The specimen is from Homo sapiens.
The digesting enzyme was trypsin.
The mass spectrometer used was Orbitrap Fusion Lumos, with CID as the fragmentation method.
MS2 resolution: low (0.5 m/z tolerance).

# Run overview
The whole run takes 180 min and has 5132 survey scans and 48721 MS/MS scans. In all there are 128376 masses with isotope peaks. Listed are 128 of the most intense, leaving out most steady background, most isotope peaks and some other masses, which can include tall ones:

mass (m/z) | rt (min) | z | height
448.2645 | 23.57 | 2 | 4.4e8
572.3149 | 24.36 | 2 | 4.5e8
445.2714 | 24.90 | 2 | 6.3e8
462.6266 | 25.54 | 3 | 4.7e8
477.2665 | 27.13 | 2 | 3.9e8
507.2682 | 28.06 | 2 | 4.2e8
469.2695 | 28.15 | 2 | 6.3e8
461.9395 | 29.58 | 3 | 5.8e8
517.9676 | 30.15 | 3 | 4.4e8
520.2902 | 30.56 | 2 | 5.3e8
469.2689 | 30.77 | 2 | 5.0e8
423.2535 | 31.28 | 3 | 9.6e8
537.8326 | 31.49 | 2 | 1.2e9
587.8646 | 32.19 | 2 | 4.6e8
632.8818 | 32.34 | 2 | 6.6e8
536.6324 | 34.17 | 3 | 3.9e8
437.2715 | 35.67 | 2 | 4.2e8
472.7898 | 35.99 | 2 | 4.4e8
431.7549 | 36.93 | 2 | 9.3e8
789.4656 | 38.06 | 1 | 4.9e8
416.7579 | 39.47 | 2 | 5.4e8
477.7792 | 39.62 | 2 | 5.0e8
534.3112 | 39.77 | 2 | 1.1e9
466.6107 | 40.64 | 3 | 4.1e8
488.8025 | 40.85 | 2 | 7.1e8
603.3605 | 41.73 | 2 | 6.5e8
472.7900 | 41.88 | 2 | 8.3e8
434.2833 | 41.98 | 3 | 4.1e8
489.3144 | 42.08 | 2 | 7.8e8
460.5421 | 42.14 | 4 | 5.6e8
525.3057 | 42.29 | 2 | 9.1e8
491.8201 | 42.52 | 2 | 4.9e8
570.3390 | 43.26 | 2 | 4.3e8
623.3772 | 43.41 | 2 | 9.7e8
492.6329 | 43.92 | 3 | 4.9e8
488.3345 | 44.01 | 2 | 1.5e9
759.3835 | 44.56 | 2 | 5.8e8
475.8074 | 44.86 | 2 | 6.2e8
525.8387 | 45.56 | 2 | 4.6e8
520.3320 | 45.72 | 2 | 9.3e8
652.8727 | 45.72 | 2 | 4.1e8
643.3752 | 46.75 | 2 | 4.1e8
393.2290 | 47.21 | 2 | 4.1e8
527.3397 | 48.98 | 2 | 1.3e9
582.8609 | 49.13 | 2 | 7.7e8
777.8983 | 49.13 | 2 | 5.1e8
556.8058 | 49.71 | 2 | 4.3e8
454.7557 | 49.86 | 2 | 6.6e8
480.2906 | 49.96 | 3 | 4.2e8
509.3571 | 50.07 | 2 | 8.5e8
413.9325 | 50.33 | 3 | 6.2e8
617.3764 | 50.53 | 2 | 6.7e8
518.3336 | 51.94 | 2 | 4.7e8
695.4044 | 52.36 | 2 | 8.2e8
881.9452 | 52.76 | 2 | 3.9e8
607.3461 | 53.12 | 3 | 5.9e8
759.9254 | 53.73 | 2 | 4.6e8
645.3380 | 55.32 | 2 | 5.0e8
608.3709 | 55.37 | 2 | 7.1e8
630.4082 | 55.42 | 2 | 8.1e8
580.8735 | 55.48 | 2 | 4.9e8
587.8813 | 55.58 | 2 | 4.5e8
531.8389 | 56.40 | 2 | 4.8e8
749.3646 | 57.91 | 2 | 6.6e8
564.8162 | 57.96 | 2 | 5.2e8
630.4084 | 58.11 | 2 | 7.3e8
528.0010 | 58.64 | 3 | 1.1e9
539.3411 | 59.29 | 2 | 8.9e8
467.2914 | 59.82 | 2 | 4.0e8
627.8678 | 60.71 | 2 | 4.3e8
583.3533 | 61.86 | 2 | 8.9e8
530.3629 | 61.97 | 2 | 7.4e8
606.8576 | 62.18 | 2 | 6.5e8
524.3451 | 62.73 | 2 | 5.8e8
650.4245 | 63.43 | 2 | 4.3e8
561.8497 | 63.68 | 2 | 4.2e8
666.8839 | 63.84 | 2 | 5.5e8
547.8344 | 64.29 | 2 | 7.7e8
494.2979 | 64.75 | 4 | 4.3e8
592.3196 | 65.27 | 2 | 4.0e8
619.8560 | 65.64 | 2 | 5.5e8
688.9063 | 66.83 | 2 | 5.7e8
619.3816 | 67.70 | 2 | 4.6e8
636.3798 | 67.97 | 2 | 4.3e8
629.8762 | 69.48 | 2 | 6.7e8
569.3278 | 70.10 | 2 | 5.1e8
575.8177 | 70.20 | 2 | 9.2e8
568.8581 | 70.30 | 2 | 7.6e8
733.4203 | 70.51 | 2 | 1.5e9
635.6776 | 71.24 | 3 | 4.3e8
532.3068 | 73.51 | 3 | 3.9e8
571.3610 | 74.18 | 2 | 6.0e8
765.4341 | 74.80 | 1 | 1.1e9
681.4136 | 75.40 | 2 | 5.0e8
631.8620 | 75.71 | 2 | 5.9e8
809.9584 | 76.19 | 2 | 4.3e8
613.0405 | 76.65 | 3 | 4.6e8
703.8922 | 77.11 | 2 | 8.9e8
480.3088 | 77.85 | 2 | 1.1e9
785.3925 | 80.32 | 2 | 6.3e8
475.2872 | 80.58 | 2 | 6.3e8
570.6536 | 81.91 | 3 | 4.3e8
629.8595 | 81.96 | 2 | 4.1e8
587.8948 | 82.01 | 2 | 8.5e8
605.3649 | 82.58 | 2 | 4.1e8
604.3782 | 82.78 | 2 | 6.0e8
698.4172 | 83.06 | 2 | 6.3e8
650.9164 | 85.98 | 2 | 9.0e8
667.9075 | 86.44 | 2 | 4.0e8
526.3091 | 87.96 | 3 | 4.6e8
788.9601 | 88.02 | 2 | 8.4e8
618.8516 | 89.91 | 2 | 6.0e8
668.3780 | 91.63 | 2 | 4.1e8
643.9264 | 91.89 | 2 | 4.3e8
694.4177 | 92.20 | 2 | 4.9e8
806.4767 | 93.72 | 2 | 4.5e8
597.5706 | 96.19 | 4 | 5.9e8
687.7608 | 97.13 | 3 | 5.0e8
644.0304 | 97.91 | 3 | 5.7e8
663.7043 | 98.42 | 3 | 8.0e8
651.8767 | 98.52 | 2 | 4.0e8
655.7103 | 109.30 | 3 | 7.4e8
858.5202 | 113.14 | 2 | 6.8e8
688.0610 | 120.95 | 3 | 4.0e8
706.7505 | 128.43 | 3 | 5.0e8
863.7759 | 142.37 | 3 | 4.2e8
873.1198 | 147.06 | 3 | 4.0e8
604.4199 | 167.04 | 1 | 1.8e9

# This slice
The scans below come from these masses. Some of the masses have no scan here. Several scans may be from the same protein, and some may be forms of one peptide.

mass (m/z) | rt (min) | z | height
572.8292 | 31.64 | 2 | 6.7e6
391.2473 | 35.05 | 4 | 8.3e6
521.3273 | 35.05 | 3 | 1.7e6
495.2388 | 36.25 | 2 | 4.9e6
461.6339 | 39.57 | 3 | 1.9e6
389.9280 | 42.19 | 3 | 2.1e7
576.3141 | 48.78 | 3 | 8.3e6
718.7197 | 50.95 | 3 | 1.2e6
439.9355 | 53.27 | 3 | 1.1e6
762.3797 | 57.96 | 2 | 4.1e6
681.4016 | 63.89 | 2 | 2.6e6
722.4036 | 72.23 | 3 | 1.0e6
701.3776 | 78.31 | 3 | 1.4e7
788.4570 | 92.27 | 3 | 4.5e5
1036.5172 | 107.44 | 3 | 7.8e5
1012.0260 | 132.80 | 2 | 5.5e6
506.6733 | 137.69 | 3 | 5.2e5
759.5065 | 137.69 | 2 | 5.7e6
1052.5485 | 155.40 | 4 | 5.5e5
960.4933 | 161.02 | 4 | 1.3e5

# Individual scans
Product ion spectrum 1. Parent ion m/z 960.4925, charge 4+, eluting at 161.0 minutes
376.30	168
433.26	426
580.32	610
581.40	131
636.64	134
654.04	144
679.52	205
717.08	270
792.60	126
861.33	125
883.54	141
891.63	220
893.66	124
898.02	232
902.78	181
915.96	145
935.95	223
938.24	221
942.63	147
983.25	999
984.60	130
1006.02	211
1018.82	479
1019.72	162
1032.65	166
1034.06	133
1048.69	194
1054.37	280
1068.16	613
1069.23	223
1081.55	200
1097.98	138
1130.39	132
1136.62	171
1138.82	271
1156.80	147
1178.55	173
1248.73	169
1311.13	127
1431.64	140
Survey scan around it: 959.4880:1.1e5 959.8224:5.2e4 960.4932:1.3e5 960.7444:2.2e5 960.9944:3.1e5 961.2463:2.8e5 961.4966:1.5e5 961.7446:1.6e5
Assigned peaks: 376.30 -> y1, 433.26 -> y2, 580.32 -> y3, 679.52 -> y4, 792.60 -> y5, 902.78 -> y14++, 938.24 -> y15++, 1248.73 -> b9, 983.25 -> b16++, 1018.82 -> b17++, 1068.16 -> b18++, 942.63 -> y7-H2O, 581.40 -> y3 iso1
What it could be:
  (+229.16)-INEAFIEMATTEDAQAAVDYYTTTPALVFGK(+229.16) (90%)
Protein: Matrin-3 (MATR3, P43243)

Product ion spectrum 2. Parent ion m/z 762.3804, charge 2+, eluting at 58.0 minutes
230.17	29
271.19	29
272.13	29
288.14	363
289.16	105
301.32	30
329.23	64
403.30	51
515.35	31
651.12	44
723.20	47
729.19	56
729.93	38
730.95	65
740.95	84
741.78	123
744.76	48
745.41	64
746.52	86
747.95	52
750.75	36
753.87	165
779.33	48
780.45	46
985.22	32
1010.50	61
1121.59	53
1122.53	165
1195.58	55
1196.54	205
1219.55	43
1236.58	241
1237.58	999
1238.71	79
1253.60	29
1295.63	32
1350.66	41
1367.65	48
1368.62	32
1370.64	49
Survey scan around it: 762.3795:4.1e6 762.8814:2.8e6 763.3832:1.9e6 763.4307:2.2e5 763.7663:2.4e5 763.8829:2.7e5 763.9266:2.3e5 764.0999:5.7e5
Assigned peaks: 288.14 -> y2, 403.30 -> y3, 779.33 -> y7, 1195.58 -> y10, 329.23 -> b1, 515.35 -> b2, 745.41 -> b4, 1121.59 -> b8, 1236.58 -> b9, 271.19 -> y2-NH3, 1219.55 -> b9-NH3, 301.32 -> a1
What it could be:
  (+229.16)-VWTESSSDDLR (99%)
Protein: Zinc finger transcription factor Trps1 (TRPS1, Q9UHF7)

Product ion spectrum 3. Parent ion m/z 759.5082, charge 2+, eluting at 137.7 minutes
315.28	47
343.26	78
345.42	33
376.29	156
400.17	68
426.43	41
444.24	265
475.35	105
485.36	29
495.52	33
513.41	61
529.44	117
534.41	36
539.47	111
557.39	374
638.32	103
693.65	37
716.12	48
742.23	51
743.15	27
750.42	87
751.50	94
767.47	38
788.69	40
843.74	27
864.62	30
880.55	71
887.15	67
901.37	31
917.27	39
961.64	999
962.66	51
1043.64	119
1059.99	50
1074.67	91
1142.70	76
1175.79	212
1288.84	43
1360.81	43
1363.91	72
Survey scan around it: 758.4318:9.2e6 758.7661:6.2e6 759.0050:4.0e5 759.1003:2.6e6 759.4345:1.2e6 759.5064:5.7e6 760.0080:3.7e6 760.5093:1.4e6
Assigned peaks: 376.29 -> y1, 475.35 -> y2, 638.32 -> y3, 751.50 -> y4, 864.62 -> y5, 961.64 -> y6, 1074.67 -> y7, 1175.79 -> y8, 343.26 -> b1, 444.24 -> b2, 557.39 -> b3, 767.47 -> b5, 880.55 -> b6, 1043.64 -> b7, 1142.70 -> b8, 426.43 -> b2-H2O, 539.47 -> b3-H2O, 315.28 -> a1, 529.44 -> a3, 750.42 -> parent-H2O++, 962.66 -> y6 iso1
What it could be:
  (+229.16)-LTIPILYVK(+229.16) (99%)
Protein: Glycogen synthase kinase-3 alpha (GSK3A, P49840)

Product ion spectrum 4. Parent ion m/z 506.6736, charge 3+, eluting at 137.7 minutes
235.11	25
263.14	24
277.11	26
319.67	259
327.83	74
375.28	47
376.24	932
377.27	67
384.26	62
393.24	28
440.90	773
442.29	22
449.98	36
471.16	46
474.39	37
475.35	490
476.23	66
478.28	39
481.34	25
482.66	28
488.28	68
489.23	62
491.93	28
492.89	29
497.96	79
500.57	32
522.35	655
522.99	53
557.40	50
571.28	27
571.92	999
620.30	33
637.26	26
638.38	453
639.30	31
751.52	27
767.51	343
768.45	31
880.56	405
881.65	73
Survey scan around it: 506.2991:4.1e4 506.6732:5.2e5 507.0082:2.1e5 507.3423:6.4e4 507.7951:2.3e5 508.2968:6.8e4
The same neutral mass as scan 3, in a different charge state and at about the same time. Shared peaks include that scan's b3, b5, b6, y1, y2, y3 and y4.
Assigned peaks: 376.24 -> y1, 475.35 -> y2, 638.38 -> y3, 319.67 -> y3++, 751.52 -> y4, 481.34 -> y6++, 557.40 -> b3, 327.83 -> b4++, 767.51 -> b5, 384.26 -> b5++, 880.56 -> b6, 440.90 -> b6++, 522.35 -> b7++, 571.92 -> b8++, 375.28 -> b5-H2O++, 377.27 -> y1 iso1, 476.23 -> y2 iso1, 639.30 -> y3 iso1, 768.45 -> b5 iso1, 881.65 -> b6 iso1
What it could be:
  (+229.16)-LTIPILYVK(+229.16) (99%)
Protein: Glycogen synthase kinase-3 alpha (GSK3A, P49840)

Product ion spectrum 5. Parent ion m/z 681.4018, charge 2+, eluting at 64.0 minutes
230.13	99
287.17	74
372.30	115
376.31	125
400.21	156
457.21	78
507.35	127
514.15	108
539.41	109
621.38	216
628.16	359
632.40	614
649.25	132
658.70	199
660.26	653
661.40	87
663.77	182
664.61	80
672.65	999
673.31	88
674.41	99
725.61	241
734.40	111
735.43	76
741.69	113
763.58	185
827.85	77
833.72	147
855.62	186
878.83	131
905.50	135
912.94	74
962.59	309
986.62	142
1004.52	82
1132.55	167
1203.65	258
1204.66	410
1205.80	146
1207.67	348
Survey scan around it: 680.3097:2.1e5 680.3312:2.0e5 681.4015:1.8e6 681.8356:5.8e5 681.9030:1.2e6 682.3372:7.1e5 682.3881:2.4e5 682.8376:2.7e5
Assigned peaks: 376.31 -> y1, 507.35 -> y2, 621.38 -> y3, 734.40 -> y4, 905.50 -> y6, 962.59 -> y7, 287.17 -> b1, 400.21 -> b2, 457.21 -> b3, 855.62 -> b7, 986.62 -> b8, 372.30 -> a2, 672.65 -> parent-H2O++
What it could be:
  (+229.16)-GLGGNLNMK(+229.16) (99%)
Protein: Cytoplasmic dynein 2 heavy chain 1 (DYNC2H1, Q8NCM8)

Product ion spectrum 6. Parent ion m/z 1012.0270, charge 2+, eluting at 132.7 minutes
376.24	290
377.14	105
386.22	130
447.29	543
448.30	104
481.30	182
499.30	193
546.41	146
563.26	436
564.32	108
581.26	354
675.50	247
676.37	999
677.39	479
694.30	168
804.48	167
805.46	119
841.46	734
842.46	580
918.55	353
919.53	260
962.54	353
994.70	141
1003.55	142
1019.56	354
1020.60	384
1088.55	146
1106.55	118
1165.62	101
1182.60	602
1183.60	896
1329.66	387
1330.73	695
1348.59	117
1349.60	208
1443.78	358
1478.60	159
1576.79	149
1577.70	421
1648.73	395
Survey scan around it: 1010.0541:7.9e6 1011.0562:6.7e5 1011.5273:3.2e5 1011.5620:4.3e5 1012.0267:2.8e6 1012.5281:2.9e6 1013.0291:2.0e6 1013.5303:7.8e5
Assigned peaks: 376.24 -> y1, 447.29 -> y2, 546.41 -> y3, 675.50 -> y4, 804.48 -> y5, 918.55 -> y6, 1019.56 -> y7, 1182.60 -> y8, 1329.66 -> y9, 581.26 -> b3, 694.30 -> b4, 841.46 -> b5, 1348.59 -> b9, 1576.79 -> b11, 1165.62 -> y8-NH3, 563.26 -> b3-H2O, 676.37 -> b4-H2O, 1088.55 -> b7-NH3, 377.14 -> y1 iso1, 448.30 -> y2 iso1, 564.32 -> b3-H2O iso1, 677.39 -> b4-H2O iso1, 919.53 -> y6 iso1
What it could be:
  (+229.16)-LC(+47.98)SLFYTNEEVAK(+229.16) (80%)
Protein: Matrin-3 (MATR3, P43243), if the peptide is right

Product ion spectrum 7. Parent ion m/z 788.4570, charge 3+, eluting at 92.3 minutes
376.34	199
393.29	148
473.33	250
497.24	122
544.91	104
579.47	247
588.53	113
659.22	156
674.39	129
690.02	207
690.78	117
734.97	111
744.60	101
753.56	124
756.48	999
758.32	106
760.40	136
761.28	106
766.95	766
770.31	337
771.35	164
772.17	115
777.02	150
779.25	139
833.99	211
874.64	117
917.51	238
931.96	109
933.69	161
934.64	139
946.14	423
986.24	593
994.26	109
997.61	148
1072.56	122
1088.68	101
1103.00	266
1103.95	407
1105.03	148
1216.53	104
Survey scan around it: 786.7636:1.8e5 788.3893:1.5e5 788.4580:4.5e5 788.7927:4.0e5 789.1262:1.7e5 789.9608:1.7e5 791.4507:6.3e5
Assigned peaks: 376.34 -> y1, 473.33 -> y2, 1088.68 -> y5, 544.91 -> y5++, 674.39 -> y7++, 986.24 -> y13++, 393.29 -> b1, 946.14 -> b12++
What it could be:
  (+229.16)-YPSIIVNC(+57.02)VEEK(+229.16)PK(+229.16) (90%)
Protein: 5'-3' exoribonuclease 2 (XRN2, Q9H0D6)

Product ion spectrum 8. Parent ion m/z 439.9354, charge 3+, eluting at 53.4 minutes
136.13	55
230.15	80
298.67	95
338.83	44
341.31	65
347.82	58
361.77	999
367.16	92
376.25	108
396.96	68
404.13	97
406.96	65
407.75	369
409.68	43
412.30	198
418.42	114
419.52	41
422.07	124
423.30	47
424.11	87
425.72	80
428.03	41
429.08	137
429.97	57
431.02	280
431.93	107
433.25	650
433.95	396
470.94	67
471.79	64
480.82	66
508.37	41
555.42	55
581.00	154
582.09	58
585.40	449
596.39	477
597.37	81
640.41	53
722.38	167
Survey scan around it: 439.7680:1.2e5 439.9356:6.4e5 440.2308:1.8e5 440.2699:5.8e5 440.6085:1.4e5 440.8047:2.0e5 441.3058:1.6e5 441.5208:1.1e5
Assigned peaks: 376.25 -> y1, 433.25 -> y2, 596.39 -> y3, 298.67 -> y3++, 367.16 -> y4++, 585.40 -> b3, 722.38 -> b4, 361.77 -> b4++, 433.95 -> parent-H2O+++, 136.13 -> Imm-Y, 597.37 -> y3 iso1
What it could be:
  (+229.16)-LLEHYGK(+229.16) (75%)
  (+229.16)-LIEHYGK(+229.16) (20%)
The I/L forms fit the peaks equally well.
Protein: Zinc finger transcription factor Trps1 (TRPS1, Q9UHF7) (or a close relative)

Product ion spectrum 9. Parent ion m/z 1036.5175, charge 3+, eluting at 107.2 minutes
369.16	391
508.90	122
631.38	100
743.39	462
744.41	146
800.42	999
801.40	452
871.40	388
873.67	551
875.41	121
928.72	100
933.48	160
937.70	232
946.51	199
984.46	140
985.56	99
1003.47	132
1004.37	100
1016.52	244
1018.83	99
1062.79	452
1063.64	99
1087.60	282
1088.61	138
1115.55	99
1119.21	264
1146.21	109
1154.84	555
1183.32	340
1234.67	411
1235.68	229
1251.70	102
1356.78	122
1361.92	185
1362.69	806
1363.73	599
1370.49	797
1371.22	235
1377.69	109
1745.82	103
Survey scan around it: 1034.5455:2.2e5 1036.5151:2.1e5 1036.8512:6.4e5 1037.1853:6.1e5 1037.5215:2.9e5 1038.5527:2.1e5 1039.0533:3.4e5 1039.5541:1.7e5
Assigned peaks: 369.16 -> y3, 743.39 -> y7, 800.42 -> y8, 871.40 -> y9, 984.46 -> y10, 1115.55 -> y11, 1745.82 -> y16, 873.67 -> y16++, 937.70 -> y17++, 1016.52 -> b7, 508.90 -> b7++, 1087.60 -> b8, 1234.67 -> b9, 1362.69 -> b10, 1062.79 -> b16++, 1119.21 -> b17++, 1154.84 -> b18++, 1183.32 -> b19++, 1370.49 -> b23++, 744.41 -> y7 iso1, 801.40 -> y8 iso1, 985.56 -> y10 iso1, 1088.61 -> b8 iso1, 1235.68 -> b9 iso1, 1363.73 -> b10 iso1
What it could be:
  (+229.16)-MLQTQNAAFQPNQYQMLAGPGGYPPR (90%)
Protein: 5'-3' exoribonuclease 2 (XRN2, Q9H0D6)

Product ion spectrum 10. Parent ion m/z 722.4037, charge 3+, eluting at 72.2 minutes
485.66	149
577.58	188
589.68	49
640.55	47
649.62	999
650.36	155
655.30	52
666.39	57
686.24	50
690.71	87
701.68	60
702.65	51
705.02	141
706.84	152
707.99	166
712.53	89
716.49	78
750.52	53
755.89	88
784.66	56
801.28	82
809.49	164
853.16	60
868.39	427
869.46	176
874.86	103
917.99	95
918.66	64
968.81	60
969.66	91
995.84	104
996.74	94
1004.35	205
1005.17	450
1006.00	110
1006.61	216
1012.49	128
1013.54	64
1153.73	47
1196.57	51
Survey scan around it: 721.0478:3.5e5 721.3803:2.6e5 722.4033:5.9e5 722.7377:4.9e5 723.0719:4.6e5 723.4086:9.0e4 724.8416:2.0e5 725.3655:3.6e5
Assigned peaks: 969.66 -> y7, 485.66 -> y7++, 1153.73 -> y9, 577.58 -> y9++, 649.62 -> y11++, 706.84 -> y12++, 750.52 -> y13++, 801.28 -> y14++, 874.86 -> y15++, 917.99 -> y16++, 666.39 -> b4, 868.39 -> b6, 1012.49 -> b8, 1196.57 -> b10, 640.55 -> y11-H2O++, 716.49 -> parent-H2O+++, 869.46 -> b6 iso1, 1013.54 -> b8 iso1
What it could be:
  (+229.16)-TSFTSDGSPSPLGGIK(+229.16)R (99%)
Protein: 5'-3' exoribonuclease 2 (XRN2, Q9H0D6)

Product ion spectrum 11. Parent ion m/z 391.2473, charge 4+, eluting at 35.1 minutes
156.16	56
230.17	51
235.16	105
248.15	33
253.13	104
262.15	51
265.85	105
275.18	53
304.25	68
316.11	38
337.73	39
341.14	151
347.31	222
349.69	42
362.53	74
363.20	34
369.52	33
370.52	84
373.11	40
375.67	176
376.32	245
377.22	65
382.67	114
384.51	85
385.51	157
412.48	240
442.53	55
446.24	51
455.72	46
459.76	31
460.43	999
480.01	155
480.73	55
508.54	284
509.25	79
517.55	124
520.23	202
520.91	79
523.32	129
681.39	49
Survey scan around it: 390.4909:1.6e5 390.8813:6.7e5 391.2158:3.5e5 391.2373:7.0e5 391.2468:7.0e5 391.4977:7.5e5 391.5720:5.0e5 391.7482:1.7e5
Assigned peaks: 376.32 -> y1, 523.32 -> y2, 370.52 -> y4++, 412.48 -> b3++, 455.72 -> b4++, 520.23 -> b5++, 347.31 -> b5+++, 377.22 -> y1 iso1
What it could be:
  (+229.16)-HK(+229.16)VSEFK(+229.16) (95%)
Protein: Splicing factor 3A subunit 1 (SF3A1, Q15459)

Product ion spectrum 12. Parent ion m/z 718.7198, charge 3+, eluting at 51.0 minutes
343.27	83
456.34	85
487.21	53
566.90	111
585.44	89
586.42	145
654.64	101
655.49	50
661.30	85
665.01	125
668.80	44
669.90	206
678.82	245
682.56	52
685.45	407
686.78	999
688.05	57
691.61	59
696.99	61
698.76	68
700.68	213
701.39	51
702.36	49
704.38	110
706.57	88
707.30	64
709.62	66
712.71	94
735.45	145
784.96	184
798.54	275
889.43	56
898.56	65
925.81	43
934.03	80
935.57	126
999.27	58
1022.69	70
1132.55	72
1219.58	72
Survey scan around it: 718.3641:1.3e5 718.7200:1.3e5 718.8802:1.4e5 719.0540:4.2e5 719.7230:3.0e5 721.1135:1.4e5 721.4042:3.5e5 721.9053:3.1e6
Assigned peaks: 487.21 -> y4, 586.42 -> y5, 685.45 -> y6, 343.27 -> y6++, 798.54 -> y7, 935.57 -> y8, 1022.69 -> y9, 668.80 -> y12++, 704.38 -> b5, 889.43 -> b7, 1132.55 -> b9, 566.90 -> b9++, 1219.58 -> b10, 678.82 -> b11++, 735.45 -> b12++, 784.96 -> b13++, 898.56 -> b15++, 934.03 -> b16++, 669.90 -> b11-H2O++, 712.71 -> parent-H2O+++
What it could be:
  (+229.16)-SGTTQNANESHIVVQALR (99%)
Protein: Cytoplasmic dynein 2 heavy chain 1 (DYNC2H1, Q8NCM8)

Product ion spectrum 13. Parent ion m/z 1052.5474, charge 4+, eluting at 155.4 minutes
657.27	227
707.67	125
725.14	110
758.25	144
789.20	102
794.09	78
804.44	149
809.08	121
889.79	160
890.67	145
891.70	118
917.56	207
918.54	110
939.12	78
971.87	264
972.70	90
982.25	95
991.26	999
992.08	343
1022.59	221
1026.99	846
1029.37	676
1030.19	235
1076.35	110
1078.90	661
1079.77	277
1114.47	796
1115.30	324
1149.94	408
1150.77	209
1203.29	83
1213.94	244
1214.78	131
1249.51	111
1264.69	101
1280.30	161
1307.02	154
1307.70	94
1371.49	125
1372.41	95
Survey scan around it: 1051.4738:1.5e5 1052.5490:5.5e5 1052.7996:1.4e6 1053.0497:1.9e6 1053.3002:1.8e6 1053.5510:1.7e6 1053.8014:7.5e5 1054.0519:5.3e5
Assigned peaks: 707.67 -> y11++, 758.25 -> y12++, 1078.90 -> y17++, 1114.47 -> y18++, 1149.94 -> y19++, 1213.94 -> y20++, 1249.51 -> y21++, 1307.02 -> y22++, 1371.49 -> y23++, 804.44 -> b5, 917.56 -> b6, 1264.69 -> b9, 991.26 -> b16++, 1026.99 -> b17++, 1076.35 -> b18++, 918.54 -> b6 iso1
What it could be:
  (+229.16)-INEAFIEM(+15.99)ATTEDAQAAVDYYTTTPALVFGK(+229.16)PVR (90%)
Protein: Matrin-3 (MATR3, P43243)

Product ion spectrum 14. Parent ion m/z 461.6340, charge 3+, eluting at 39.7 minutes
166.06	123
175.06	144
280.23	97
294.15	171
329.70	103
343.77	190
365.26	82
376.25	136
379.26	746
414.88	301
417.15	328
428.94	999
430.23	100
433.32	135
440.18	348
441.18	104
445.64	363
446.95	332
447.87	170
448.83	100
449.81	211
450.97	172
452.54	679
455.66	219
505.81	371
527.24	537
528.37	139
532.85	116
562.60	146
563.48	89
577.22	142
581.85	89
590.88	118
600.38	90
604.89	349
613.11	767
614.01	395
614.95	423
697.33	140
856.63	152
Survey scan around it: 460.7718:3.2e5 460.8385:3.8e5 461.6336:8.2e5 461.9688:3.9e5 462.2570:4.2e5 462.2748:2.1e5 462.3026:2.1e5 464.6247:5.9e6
Assigned peaks: 175.06 -> y1, 430.23 -> y4, 527.24 -> y5, 697.33 -> y7, 294.15 -> b1++, 343.77 -> b2++, 379.26 -> b3++, 856.63 -> b4, 428.94 -> b4++, 505.81 -> b6++, 604.89 -> b8++, 455.66 -> parent-H2O+++, 528.37 -> y5 iso1
What it could be:
  (+229.16)-K(+229.16)VAVPGPTR (99%)
Protein: Proline/serine-rich coiled-coil protein 1 (PSRC1, Q6PGN9)

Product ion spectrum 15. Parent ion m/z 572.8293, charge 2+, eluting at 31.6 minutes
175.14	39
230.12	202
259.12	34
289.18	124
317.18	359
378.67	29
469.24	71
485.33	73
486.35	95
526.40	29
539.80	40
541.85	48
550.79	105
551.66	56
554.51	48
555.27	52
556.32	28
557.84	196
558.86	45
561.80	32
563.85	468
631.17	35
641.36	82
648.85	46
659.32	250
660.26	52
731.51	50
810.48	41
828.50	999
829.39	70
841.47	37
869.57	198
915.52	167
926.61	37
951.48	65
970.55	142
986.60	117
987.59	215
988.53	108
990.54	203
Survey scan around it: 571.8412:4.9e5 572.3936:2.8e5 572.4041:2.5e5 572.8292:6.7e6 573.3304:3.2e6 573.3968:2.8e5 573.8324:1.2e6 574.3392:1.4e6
Assigned peaks: 175.14 -> y1, 486.35 -> y4, 731.51 -> y7, 828.50 -> y8, 317.18 -> b1, 485.33 -> b3, 659.32 -> b5, 869.57 -> b7, 970.55 -> b8, 259.12 -> y2-NH3, 469.24 -> y4-NH3, 810.48 -> y8-H2O, 641.36 -> b5-H2O, 289.18 -> a1, 841.47 -> a7, 563.85 -> parent-H2O++, 660.26 -> b5 iso1, 829.39 -> y8 iso1
What it could be:
  (+229.16)-SPASSPLTR (99%)
Protein: Proline/serine-rich coiled-coil protein 1 (PSRC1, Q6PGN9)

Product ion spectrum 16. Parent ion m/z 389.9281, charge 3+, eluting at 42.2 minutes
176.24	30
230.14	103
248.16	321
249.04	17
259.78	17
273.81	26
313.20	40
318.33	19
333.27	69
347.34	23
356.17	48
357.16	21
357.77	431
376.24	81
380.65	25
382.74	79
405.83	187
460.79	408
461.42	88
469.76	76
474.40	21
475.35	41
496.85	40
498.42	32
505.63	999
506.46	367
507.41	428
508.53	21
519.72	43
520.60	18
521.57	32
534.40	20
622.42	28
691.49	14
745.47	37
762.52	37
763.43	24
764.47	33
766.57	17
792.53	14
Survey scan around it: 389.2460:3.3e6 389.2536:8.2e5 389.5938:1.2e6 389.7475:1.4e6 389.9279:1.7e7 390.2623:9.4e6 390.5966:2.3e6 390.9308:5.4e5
Assigned peaks: nothing assigned
What it could be: unidentified

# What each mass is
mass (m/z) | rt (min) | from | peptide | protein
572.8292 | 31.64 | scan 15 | (+229.16)-SPASSPLTR | PSRC1
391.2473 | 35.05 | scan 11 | (+229.16)-HK(+229.16)VSEFK(+229.16) | SF3A1
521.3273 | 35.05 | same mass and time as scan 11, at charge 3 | (+229.16)-HK(+229.16)VSEFK(+229.16) | SF3A1
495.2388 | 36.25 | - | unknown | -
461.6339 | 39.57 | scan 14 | (+229.16)-K(+229.16)VAVPGPTR | PSRC1
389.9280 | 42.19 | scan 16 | unknown | -
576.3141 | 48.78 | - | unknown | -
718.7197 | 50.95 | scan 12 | (+229.16)-SGTTQNANESHIVVQALR | DYNC2H1
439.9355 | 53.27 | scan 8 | (+229.16)-LLEHYGK(+229.16) (I or L uncertain) | TRPS1 (or a close relative)
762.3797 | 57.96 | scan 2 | (+229.16)-VWTESSSDDLR | TRPS1
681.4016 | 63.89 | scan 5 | (+229.16)-GLGGNLNMK(+229.16) | DYNC2H1
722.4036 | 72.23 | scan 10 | (+229.16)-TSFTSDGSPSPLGGIK(+229.16)R | XRN2
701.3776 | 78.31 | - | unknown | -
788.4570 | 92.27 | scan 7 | (+229.16)-YPSIIVNC(+57.02)VEEK(+229.16)PK(+229.16) | XRN2
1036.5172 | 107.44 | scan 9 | (+229.16)-MLQTQNAAFQPNQYQMLAGPGGYPPR | XRN2
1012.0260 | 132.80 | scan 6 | (+229.16)-LC(+47.98)SLFYTNEEVAK(+229.16) (uncertain) | MATR3, if the peptide is right
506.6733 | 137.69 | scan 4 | (+229.16)-LTIPILYVK(+229.16) | GSK3A
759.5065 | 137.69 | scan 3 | (+229.16)-LTIPILYVK(+229.16) | GSK3A
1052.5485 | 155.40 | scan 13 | (+229.16)-INEAFIEM(+15.99)ATTEDAQAAVDYYTTTPALVFGK(+229.16)PVR | MATR3
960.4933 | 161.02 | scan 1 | (+229.16)-INEAFIEMATTEDAQAAVDYYTTTPALVFGK(+229.16) | MATR3

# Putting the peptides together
- Scans 1 and 13: 2 peptides of Matrin-3 (MATR3, P43243). These scans cover residues 434-467 of its 847 residues. Scan 6 may belong here too.
- Scans 2 and 8: 2 peptides of Zinc finger transcription factor Trps1 (TRPS1, Q9UHF7). These scans cover residues 451-457 and 780-790 of its 1281 residues. 1 of the peptides could also come from a close relative.
- Scans 5 and 12: 2 peptides of Cytoplasmic dynein 2 heavy chain 1 (DYNC2H1, Q8NCM8). These scans cover residues 1886-1903 and 2195-2203 of its 4307 residues.
- Scans 7, 9 and 10: 3 peptides of 5'-3' exoribonuclease 2 (XRN2, Q9H0D6). These scans cover residues 14-27, 478-494 and 896-921 of its 950 residues.
- Scans 14 and 15: 2 peptides of Proline/serine-rich coiled-coil protein 1 (PSRC1, Q6PGN9). These scans cover residues 186-194 and 355-363 of its 363 residues.